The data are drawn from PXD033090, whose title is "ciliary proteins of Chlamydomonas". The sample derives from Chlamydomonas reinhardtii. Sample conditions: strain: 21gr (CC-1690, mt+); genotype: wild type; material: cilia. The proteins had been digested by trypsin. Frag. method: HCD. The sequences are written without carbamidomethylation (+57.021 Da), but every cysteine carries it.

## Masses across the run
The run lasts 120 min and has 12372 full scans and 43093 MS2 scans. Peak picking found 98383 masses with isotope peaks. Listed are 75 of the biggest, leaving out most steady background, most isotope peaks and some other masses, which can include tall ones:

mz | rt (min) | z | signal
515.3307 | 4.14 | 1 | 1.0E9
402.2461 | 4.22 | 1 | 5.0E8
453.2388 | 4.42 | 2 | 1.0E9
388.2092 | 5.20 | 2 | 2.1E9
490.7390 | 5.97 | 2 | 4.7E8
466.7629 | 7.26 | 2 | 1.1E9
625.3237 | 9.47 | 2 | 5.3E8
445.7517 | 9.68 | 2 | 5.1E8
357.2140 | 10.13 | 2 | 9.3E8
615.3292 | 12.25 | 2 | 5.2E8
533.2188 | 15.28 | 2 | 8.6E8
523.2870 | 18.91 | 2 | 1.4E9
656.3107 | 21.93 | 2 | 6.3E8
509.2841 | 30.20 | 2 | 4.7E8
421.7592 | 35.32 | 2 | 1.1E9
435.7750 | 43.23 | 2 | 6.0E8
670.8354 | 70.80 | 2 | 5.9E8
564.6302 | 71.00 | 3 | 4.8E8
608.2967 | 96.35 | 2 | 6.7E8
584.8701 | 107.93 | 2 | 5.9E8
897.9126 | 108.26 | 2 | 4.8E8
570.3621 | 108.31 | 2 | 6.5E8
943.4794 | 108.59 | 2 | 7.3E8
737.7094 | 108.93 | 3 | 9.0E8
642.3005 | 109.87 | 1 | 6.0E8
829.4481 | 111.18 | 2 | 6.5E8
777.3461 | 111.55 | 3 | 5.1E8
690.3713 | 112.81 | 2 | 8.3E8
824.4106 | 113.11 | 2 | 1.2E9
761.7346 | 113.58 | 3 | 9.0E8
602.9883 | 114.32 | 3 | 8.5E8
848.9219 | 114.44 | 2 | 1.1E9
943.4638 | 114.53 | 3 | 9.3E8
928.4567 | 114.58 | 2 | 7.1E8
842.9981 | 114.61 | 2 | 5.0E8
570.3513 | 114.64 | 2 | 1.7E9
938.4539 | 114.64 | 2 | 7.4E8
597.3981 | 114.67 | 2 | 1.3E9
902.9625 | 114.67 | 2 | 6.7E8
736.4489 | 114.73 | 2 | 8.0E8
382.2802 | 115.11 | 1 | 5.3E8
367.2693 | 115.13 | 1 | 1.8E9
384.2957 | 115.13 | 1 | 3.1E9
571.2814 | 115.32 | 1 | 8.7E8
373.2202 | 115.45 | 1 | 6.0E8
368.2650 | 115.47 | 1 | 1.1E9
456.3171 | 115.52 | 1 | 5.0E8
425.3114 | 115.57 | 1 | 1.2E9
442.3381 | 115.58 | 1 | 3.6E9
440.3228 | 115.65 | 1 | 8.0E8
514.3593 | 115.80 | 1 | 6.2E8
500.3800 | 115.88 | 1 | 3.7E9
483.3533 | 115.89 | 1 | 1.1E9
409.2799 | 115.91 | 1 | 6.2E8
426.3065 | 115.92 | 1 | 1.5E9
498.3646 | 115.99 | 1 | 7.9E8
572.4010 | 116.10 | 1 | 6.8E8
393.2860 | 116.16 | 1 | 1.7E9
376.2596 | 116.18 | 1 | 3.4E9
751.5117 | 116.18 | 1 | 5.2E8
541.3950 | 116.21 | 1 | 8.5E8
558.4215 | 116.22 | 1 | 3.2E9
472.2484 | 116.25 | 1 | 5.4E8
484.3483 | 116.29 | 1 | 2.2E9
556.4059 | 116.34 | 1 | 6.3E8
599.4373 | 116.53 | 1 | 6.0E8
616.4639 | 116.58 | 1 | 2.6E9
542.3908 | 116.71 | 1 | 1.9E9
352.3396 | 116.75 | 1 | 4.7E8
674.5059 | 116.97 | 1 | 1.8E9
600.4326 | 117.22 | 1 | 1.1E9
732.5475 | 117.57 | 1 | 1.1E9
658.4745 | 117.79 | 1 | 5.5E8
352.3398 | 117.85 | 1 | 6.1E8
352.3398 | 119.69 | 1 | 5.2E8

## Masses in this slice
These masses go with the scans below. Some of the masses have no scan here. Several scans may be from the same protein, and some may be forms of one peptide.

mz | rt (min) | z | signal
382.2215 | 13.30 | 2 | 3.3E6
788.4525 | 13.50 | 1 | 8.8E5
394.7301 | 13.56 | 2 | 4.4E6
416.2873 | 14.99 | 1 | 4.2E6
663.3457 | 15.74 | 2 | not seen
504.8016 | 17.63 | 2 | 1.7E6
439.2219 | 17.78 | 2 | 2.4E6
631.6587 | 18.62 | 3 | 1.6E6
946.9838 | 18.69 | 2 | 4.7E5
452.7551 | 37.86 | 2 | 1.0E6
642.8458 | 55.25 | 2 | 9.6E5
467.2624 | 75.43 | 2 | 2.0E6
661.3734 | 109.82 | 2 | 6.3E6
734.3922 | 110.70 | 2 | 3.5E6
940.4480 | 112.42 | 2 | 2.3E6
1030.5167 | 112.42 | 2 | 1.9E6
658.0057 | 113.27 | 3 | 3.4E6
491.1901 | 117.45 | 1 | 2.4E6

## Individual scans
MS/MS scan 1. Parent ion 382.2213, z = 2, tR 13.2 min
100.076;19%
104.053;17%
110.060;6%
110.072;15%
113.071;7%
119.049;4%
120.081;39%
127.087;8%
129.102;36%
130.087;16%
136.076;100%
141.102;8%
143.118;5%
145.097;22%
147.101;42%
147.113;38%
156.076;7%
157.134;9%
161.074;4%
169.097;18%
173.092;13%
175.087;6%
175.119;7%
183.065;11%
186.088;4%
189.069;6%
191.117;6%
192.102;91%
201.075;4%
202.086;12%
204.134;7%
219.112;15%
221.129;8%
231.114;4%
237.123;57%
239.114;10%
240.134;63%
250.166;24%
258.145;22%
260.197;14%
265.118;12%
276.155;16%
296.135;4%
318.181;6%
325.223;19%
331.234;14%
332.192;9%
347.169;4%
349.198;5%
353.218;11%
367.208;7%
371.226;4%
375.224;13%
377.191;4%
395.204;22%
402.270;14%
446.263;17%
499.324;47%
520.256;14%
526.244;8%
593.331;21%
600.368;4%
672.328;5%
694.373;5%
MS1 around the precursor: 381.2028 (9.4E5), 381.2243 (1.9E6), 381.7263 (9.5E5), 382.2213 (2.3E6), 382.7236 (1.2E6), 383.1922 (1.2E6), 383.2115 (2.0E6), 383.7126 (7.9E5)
Proposed peptide: YTPAALK [secure, 99%]
Fragment annotation:
- y1, 147.113
- y2, 260.197
- y3, 331.234
- y4, 402.270
- y5, 499.324
- y5^2+, 250.166
- y6, 600.368
- b2, 265.118
- y1-H2O, 129.102
- y1-NH3, 130.087
- a2, 237.123
- int PAA, 240.134
- int PAAL, 353.218
- Y immonium, 136.076

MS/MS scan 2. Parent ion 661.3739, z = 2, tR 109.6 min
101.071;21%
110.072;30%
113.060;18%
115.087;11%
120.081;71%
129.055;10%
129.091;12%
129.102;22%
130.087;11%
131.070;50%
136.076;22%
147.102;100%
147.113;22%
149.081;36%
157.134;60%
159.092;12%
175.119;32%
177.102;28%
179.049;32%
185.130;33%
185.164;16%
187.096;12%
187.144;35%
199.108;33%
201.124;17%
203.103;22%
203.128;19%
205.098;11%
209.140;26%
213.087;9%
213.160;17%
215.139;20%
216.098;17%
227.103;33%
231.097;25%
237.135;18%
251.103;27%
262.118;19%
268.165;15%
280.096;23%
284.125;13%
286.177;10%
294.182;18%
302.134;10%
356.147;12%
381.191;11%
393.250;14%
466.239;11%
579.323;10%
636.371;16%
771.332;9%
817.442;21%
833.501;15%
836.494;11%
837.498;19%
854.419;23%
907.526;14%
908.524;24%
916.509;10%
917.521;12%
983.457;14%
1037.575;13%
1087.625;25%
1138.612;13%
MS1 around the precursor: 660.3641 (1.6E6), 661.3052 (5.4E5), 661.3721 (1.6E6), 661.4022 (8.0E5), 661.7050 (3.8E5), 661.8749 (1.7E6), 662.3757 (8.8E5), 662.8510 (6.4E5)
Proposed peptide: ALTEASLSGVVFK [secure, 99%]
Fragment annotation:
- y1, 147.113
- y2, 294.182
- y3, 393.250
- y6, 636.371
- y8, 836.494
- y9, 907.526
- b2, 185.130
- b3, 286.177
- y1-H2O, 129.102
- y1-NH3, 130.087
- b3-H2O, 268.165
- a2, 157.134
- int TEA-H2O, 284.125
- int TEA, 302.134
- F immonium, 120.081

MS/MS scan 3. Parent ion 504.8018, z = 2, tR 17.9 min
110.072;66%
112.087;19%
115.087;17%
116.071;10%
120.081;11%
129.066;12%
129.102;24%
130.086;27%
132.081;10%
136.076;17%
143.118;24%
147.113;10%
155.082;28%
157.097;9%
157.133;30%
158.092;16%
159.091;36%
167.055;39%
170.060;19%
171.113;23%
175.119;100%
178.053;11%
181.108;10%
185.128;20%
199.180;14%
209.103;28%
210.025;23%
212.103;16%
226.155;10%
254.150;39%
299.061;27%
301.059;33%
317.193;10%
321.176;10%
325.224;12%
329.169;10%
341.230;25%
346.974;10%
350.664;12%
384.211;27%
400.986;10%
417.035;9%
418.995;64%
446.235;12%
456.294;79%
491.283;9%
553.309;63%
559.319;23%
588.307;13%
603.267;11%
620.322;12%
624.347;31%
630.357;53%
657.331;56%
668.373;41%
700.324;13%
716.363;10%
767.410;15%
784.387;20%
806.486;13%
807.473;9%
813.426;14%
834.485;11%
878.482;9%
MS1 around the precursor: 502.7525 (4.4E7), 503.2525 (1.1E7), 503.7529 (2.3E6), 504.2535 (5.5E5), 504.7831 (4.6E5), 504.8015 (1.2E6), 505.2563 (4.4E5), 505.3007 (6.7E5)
Proposed peptide: LARPDAPLR [secure, 98%]
Fragment annotation:
- y1, 175.119
- y4, 456.294
- y6, 668.373
- b2, 185.128
- b3, 341.230
- b5, 553.309
- b6, 624.347
- b8, 834.485
- y1-NH3, 158.092
- y8-NH3, 878.482
- a2, 157.133
- a8, 806.486
- R-NH3 immonium, 112.087
Likely interfering peptide: GLAHALEAAR, charge 2, m/z 504.78; its peaks: b2 171.113, y3 317.193, y4 446.235, y5 559.319, y6 630.357

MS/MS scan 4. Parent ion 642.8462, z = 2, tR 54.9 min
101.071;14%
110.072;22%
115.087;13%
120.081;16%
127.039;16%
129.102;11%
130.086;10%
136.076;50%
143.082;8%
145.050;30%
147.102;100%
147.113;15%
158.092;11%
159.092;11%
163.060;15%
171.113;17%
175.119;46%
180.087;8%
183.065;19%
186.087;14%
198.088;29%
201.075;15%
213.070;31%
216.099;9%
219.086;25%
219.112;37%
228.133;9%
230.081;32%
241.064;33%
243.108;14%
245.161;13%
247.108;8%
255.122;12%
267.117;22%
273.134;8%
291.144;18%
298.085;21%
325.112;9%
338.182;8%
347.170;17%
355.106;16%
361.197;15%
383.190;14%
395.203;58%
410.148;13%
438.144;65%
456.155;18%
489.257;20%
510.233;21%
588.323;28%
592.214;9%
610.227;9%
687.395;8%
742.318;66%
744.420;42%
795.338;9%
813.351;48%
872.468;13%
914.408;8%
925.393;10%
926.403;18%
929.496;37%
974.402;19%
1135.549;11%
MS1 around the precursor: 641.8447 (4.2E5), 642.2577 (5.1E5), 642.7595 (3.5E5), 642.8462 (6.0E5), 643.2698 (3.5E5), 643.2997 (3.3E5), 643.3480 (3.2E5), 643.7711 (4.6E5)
Proposed peptide: LGGQGQGVVQWR [secure, 99%]
Fragment annotation:
- y1, 175.119
- y2, 361.197
- y3, 489.257
- y4, 588.323
- y5, 687.395
- y6, 744.420
- y7, 872.468
- y8, 929.496
- b2, 171.113
- b3, 228.133
- y1-NH3, 158.092
- b4-H2O, 338.182
- b5-H2O, 395.203
- int GGQ, 243.108
- Q immonium, 101.071
- W immonium, 159.092

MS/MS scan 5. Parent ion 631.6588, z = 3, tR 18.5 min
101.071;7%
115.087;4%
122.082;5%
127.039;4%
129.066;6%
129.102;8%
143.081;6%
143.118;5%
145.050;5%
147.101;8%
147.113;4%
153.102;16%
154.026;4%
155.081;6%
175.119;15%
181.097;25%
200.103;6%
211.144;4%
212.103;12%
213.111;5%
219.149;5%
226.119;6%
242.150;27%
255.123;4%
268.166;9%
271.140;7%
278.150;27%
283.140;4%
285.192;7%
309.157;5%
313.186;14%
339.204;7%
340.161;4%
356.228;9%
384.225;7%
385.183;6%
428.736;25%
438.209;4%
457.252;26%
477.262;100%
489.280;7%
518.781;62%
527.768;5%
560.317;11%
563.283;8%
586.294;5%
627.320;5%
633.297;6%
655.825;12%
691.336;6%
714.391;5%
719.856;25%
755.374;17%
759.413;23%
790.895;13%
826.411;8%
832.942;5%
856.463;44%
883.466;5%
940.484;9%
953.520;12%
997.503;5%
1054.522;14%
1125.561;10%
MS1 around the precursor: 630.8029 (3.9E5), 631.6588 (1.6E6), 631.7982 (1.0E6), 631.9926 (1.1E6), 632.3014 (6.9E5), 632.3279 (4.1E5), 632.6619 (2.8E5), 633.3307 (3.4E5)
Proposed peptide: AGLAAAGAGGAAGGPEKEPANR [secure, 99%]
Fragment annotation:
- y1, 175.119
- y4, 457.252
- y5, 586.294
- y6, 714.391
- y8, 940.484
- y9, 997.503
- y10, 1054.522
- y10^2+, 527.768
- y11, 1125.561
- y11^2+, 563.283
- y13^2+, 627.320
- y14^2+, 655.825
- y15^2+, 691.336
- y16^2+, 719.856
- y17^2+, 755.374
- y18^2+, 790.895
- y19^2+, 826.411
- b2, 129.066
- b3, 242.150
- b4, 313.186
- b5, 384.225
- a2, 101.071
- a4, 285.192
- a5, 356.228
- int AAG, 200.103
- int GGP, 212.103
- int AAAG, 271.140
- int PAN, 283.140

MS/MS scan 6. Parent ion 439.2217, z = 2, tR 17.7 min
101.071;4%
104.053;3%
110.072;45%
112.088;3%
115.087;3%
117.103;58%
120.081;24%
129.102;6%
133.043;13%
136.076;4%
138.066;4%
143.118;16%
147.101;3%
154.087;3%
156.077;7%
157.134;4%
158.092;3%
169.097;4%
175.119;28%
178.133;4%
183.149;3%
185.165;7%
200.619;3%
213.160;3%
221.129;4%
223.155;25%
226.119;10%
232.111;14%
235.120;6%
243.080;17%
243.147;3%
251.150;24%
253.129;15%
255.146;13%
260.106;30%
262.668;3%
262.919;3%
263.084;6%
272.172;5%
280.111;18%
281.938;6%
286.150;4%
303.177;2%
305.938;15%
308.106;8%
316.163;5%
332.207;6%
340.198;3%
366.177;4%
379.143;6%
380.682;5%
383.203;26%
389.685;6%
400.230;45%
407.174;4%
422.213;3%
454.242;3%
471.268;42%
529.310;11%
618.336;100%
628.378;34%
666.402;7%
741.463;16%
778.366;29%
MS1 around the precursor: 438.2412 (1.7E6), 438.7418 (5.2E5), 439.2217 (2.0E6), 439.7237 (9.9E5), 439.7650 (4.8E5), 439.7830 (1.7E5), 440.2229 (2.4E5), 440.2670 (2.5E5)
Proposed peptide: VCFAPQR [secure, 99%]
Fragment annotation:
- y1, 175.119
- y2, 303.177
- y3, 400.230
- y4, 471.268
- y5, 618.336
- y6, 778.366
- y6^2+, 389.685
- b2, 260.106
- b3, 407.174
- y1-NH3, 158.092
- y2-NH3, 286.150
- y3-NH3, 383.203
- y4-NH3, 454.242
- a2, 232.111
- int AP, 169.097
- int PQ, 226.119
- int CF-CO, 280.111
- int CF, 308.106
- int FAP, 316.163
- int CFA, 379.143
- Q immonium, 101.071
- R-NH3 immonium, 112.088
- F immonium, 120.081
- C(cam) immonium, 133.043

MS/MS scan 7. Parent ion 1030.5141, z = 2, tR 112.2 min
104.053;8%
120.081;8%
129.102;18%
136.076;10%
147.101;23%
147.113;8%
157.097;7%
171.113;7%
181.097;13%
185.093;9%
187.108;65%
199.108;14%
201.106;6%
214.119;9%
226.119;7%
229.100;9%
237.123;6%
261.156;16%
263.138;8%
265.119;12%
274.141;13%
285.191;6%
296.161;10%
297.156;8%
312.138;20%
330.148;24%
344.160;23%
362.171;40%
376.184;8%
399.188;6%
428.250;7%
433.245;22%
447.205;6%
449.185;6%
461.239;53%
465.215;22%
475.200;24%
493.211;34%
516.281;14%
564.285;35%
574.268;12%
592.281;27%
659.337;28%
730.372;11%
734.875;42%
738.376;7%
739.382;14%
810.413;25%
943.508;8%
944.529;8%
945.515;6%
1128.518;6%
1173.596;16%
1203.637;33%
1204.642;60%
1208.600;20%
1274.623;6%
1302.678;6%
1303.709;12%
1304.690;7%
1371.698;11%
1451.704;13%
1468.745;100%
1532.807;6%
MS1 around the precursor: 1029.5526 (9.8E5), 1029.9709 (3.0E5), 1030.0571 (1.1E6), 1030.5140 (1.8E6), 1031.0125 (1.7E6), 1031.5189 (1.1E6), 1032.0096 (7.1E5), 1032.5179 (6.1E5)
Proposed peptide: MPTYVPPTPAQFAPSVDNK [secure, 99%]
Fragment annotation:
- y1, 147.113
- y2, 261.156
- y3, 376.184
- y6, 659.337
- y7, 730.372
- y11, 1173.596
- y13, 1371.698
- y14, 1468.745
- y14^2+, 734.875
- b2, 229.100
- b3, 330.148
- b4, 493.211
- b5, 592.281
- y1-H2O, 129.102
- y14-NH3, 1451.704
- b3-H2O, 312.138
- b4-H2O, 475.200
- b5-H2O, 574.268
- a2, 201.106
- a4, 465.215
- a5, 564.285
- int PPT, 296.161
- int PAQ, 297.156
- int PTY-H2O, 344.160
- int PTY, 362.171
- int PSVD, 399.188
- int PTYV, 461.239
- M immonium, 104.053
- F immonium, 120.081
- Y immonium, 136.076

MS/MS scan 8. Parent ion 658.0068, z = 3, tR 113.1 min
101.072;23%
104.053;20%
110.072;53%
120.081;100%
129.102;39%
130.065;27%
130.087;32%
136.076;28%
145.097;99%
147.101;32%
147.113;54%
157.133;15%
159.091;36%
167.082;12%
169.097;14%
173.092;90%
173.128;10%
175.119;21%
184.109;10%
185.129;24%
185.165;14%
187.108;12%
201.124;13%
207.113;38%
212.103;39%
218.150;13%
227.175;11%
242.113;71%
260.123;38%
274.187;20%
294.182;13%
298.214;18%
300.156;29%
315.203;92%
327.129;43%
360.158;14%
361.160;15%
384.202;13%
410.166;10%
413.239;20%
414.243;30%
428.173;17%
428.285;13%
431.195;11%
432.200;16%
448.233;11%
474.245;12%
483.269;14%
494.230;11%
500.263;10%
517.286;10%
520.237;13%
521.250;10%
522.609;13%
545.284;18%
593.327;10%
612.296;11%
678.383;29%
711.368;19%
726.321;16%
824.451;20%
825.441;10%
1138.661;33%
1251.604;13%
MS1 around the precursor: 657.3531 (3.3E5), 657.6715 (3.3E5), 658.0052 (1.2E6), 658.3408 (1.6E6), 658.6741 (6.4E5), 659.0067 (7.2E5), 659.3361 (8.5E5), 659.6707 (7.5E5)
Proposed peptide: TASFPNDTPMVFHVIPAK [probable, 90%]
Fragment annotation:
- y1, 147.113
- y2, 218.150
- y3, 315.203
- y4, 428.285
- y10, 1138.661
- b2, 173.092
- b3, 260.123
- y1-H2O, 129.102
- y1-NH3, 130.087
- y2-NH3, 201.124
- b3-H2O, 242.113
- a2, 145.097
- int PA, 169.097
- int PN-CO, 184.109
- int PN, 212.103
- int PND, 327.129
- int VFH, 384.202
- int VFHV, 483.269
- int PMVFH, 612.296
- int PMVFHV, 711.368
- M immonium, 104.053
- H immonium, 110.072
- F immonium, 120.081

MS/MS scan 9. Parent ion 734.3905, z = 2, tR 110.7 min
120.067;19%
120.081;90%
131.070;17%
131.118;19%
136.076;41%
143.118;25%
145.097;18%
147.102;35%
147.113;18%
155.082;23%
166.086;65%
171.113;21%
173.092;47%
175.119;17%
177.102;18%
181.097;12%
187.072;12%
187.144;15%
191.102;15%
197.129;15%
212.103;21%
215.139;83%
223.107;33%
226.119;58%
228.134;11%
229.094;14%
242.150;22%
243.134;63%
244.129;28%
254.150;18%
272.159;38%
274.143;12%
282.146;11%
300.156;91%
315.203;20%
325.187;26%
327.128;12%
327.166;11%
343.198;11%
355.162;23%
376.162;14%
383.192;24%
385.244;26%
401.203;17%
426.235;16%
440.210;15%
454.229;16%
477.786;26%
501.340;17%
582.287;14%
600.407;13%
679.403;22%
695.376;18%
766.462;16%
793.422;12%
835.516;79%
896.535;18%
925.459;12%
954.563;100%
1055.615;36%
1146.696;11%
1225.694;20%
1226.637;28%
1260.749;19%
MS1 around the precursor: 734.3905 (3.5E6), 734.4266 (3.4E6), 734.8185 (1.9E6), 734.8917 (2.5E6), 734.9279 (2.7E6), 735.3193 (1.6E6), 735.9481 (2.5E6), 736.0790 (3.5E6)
Proposed peptide: no confident match
Part of the spectrum fits: LEGLTPEQVQLLK, charge 2, m/z 734.43; its peaks: y1 147.113, b2 243.134, b3 300.156, y4 501.340, y5 600.407, y8 954.563, y9 1055.615

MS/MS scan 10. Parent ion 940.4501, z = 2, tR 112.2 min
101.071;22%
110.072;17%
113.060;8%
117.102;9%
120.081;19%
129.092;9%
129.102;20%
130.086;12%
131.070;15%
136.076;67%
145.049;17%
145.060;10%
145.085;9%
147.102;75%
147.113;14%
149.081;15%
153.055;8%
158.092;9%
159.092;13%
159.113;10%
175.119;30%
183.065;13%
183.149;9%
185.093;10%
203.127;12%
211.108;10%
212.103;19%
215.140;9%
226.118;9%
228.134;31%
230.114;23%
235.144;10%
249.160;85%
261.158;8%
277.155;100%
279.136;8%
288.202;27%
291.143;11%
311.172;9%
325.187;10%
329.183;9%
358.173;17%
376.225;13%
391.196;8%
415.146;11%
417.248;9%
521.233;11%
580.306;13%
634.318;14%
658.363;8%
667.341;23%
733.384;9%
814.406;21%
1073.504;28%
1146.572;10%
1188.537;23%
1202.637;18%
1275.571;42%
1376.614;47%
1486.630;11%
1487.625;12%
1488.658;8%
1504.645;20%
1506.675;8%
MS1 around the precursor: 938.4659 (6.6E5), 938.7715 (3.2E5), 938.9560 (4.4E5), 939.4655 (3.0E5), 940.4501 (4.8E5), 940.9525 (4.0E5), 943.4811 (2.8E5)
Proposed peptide: LYVQTSDMQFSYELR [secure, 99%]
Fragment annotation:
- y1, 175.119
- y2, 288.202
- y3, 417.248
- y4, 580.306
- y5, 667.341
- y6, 814.406
- y8, 1073.504
- y9, 1188.537
- y10, 1275.571
- y11, 1376.614
- y12, 1504.645
- b2, 277.155
- b3, 376.225
- y1-NH3, 158.092
- y12-NH3, 1487.625
- a2, 249.160
- int QT-H2O, 212.103
- int VQ, 228.134
- int QT, 230.114
- int VQT-H2O, 311.172
- int VQT, 329.183
- int YVQ, 391.196
- Q immonium, 101.071
- F immonium, 120.081
- Y immonium, 136.076

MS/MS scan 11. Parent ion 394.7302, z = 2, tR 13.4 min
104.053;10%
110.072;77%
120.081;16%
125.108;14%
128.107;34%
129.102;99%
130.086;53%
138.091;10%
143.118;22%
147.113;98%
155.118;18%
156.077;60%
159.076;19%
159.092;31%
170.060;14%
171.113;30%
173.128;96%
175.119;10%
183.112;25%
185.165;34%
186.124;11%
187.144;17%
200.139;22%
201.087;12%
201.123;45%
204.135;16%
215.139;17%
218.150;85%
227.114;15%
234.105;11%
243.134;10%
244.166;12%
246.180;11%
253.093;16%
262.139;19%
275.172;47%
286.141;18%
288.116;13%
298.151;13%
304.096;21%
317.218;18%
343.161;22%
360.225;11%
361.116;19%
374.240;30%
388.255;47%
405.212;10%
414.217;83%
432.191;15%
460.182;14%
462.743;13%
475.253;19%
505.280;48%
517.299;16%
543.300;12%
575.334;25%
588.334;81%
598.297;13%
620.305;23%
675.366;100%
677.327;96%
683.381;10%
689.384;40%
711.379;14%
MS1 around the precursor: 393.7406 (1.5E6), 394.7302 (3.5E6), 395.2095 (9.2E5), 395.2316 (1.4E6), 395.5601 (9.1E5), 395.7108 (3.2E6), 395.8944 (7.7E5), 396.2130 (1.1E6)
Proposed peptide: LSAELGAK [secure, 99%]
Fragment annotation:
- y1, 147.113
- y2, 218.150
- y3, 275.172
- y4, 388.255
- y5, 517.299
- y6, 588.334
- y7, 675.366
- b2, 201.123
- y1-H2O, 129.102
- y1-NH3, 130.086
- y2-H2O, 200.139
- b2-H2O, 183.112
- a2, 173.128
- a3, 244.166
- int SAE, 288.116

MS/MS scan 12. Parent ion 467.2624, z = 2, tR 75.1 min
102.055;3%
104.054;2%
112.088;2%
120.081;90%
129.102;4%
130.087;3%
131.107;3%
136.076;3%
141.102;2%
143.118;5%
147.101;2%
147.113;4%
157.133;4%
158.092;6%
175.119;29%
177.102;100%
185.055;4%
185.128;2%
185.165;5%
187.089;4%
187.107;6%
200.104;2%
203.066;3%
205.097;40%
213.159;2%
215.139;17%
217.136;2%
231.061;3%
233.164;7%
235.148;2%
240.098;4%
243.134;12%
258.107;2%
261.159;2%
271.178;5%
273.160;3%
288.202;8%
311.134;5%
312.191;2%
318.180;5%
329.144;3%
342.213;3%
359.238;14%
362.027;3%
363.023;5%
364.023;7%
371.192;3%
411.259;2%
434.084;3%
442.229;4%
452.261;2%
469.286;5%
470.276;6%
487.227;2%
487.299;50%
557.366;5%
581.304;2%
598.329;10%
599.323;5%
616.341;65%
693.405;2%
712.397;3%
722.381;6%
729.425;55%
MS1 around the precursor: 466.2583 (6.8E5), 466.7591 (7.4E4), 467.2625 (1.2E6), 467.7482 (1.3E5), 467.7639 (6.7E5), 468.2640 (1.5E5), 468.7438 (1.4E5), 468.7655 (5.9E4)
Proposed peptide: GFLEQALR [secure, 99%]
Fragment annotation:
- y1, 175.119
- y2, 288.202
- y3, 359.238
- y4, 487.299
- y5, 616.341
- y6, 729.425
- b2, 205.097
- b3, 318.180
- y1-NH3, 158.092
- y2-NH3, 271.178
- y3-NH3, 342.213
- y4-H2O, 469.286
- y4-NH3, 470.276
- y5-H2O, 598.329
- y6-NH3, 712.397
- b2-H2O, 187.089
- a2, 177.102
- int AL-CO, 157.133
- int AL, 185.128
- int QA, 200.104
- int LE-CO, 215.139
- int FL-CO, 233.164
- int EQ-H2O, 240.098
- int LE, 243.134
- int EQ, 258.107
- int FL, 261.159
- int EQA-H2O, 311.134
- int EQA, 329.144
- int LEQ, 371.192
- int LEQA, 442.229
- E immonium, 102.055
- R-NH3 immonium, 112.088
- F immonium, 120.081

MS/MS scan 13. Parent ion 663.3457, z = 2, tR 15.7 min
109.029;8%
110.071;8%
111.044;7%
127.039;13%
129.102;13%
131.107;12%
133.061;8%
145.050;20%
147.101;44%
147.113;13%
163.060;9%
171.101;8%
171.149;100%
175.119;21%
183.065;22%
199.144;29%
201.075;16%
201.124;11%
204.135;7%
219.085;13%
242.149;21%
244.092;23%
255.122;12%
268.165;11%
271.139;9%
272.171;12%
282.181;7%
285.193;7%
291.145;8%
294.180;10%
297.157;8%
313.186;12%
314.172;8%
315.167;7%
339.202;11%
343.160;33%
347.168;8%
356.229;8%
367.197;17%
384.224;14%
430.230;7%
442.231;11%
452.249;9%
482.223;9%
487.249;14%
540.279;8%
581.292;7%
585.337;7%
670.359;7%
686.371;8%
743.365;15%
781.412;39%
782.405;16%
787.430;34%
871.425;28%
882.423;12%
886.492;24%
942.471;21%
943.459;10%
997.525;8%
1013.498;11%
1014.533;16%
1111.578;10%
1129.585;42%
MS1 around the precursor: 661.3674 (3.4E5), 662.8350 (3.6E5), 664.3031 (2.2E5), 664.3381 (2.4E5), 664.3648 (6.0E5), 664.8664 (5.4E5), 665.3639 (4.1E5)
Compared with scan 5, this peptide measures about 567.28 Da lighter. Recurring here: scan 5's b3, b4 and b5. Moved by the same mass: scan 5's y6 to 147.113 (y1 here), y9 to 430.230 (y4 here), y10 to 487.249 (y5 here).
Proposed peptide: AGLAAAGAGGAAGGPEK [secure, 99%]
Fragment annotation:
- y1, 147.113
- y4, 430.230
- y5, 487.249
- y9, 743.365
- y11, 871.425
- y12, 942.471
- y13, 1013.498
- b3, 242.149
- b4, 313.186
- b5, 384.224
- y1-H2O, 129.102
- y6-H2O, 540.279
- a4, 285.193
- a5, 356.229

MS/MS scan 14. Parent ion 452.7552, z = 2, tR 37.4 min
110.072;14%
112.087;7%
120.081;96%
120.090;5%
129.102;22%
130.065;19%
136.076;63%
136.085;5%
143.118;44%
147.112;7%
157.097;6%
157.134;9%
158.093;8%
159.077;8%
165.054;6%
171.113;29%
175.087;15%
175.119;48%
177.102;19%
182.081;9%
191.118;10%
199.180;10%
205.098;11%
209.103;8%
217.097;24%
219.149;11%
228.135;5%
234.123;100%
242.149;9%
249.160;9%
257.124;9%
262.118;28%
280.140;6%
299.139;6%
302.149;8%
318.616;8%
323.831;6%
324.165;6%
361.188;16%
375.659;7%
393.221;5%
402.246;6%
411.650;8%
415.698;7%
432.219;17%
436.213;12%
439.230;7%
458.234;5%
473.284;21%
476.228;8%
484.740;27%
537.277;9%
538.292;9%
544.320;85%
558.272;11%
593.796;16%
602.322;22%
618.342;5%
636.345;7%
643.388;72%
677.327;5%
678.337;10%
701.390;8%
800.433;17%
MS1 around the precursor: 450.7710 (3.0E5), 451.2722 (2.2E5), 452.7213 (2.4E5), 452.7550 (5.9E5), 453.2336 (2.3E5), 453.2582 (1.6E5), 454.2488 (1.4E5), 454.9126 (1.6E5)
Proposed peptide: NFVAANLR [secure, 99%]
Fragment annotation:
- y1, 175.119
- y3, 402.246
- y4, 473.284
- y5, 544.320
- y6, 643.388
- b2, 262.118
- b3, 361.188
- b4, 432.219
- y1-NH3, 158.093
- a2, 234.123
- int VA-CO, 143.118
- int VA, 171.113
- int NL, 228.135
- int VAA, 242.149
- int AAN, 257.124
- R-NH3 immonium, 112.087
- F immonium, 120.081

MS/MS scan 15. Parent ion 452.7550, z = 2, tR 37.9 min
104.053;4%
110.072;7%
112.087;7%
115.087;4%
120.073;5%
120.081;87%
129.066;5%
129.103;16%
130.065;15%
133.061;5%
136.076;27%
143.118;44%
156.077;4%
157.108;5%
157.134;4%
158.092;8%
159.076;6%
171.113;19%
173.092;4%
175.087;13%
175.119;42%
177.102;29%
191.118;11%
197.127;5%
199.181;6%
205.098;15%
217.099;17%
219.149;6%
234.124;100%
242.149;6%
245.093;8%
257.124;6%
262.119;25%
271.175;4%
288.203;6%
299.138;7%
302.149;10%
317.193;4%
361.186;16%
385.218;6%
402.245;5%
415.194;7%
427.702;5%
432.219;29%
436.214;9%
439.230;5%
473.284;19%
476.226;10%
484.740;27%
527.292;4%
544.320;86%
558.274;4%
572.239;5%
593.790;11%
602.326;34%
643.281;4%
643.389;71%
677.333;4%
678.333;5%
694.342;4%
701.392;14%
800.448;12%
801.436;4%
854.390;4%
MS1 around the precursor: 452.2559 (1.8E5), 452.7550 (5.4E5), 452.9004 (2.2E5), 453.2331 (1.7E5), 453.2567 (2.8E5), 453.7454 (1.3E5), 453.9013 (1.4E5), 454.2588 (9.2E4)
Same precursor as scan 14. Shared peaks include that scan's b2, b3, b4, y1, y3, y4, y5 and y6.
Proposed peptide: NFVAANLR [secure, 99%]
Fragment annotation:
- y1, 175.119
- y2, 288.203
- y3, 402.245
- y4, 473.284
- y5, 544.320
- y6, 643.389
- b2, 262.119
- b3, 361.186
- b4, 432.219
- y1-H2O, 157.108
- y1-NH3, 158.092
- y2-NH3, 271.175
- y3-NH3, 385.218
- y5-NH3, 527.292
- b2-NH3, 245.093
- b4-NH3, 415.194
- a2, 234.124
- int VA-CO, 143.118
- int VA, 171.113
- int VAA, 242.149
- int AAN, 257.124
- R-NH3 immonium, 112.087
- F immonium, 120.081

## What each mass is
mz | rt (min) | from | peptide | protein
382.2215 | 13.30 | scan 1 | YTPAALK | Calponin-homology (CH) domain-containing protein (A0A2K3CP55)
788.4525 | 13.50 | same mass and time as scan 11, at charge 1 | LSAELGAK | Calponin-homology (CH) domain-containing protein (A0A2K3CP55)
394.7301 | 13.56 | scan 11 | LSAELGAK | Calponin-homology (CH) domain-containing protein (A0A2K3CP55)
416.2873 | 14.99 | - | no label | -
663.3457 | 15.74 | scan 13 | AGLAAAGAGGAAGGPEK | Calponin-homology (CH) domain-containing protein (A0A2K3CP55)
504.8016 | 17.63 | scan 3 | LARPDAPLR | Calponin-homology (CH) domain-containing protein (A0A2K3CP55)
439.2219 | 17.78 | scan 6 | VCFAPQR | Calponin-homology (CH) domain-containing protein (A0A2K3CP55)
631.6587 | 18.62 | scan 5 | AGLAAAGAGGAAGGPEKEPANR | Calponin-homology (CH) domain-containing protein (A0A2K3CP55)
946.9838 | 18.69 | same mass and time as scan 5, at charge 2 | AGLAAAGAGGAAGGPEKEPANR | Calponin-homology (CH) domain-containing protein (A0A2K3CP55)
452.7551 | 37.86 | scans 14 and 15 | NFVAANLR | Calponin-homology (CH) domain-containing protein (A0A2K3CP55)
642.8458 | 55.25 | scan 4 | LGGQGQGVVQWR | Calponin-homology (CH) domain-containing protein (A0A2K3CP55)
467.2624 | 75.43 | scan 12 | GFLEQALR | Calponin-homology (CH) domain-containing protein (A0A2K3CP55)
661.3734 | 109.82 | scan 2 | ALTEASLSGVVFK | Calponin-homology (CH) domain-containing protein (A0A2K3CP55)
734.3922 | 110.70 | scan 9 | no label | -
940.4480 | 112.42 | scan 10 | LYVQTSDMQFSYELR | Calponin-homology (CH) domain-containing protein (A0A2K3CP55)
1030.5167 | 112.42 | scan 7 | MPTYVPPTPAQFAPSVDNK | Calponin-homology (CH) domain-containing protein (A0A2K3CP55)
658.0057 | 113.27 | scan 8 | TASFPNDTPMVFHVIPAK | Calponin-homology (CH) domain-containing protein (A0A2K3CP55)
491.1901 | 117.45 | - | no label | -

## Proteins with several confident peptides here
- Scans 1, 2, 3, 4, 5, 6, 7, 8, 10, 11, 12, 13, 14 and 15: 13 peptides of Calponin-homology (CH) domain-containing protein (CHLRE_17g704300v5, A0A2K3CP55). These scans cover residues 2503-2514, 2615-2621, 2649-2661, 2702-2709, 2720-2728, 2731-2737, 2800-2817, 2852-2866, 2869-2895, 2905-2912 and 2916-2937 of its 2939 residues.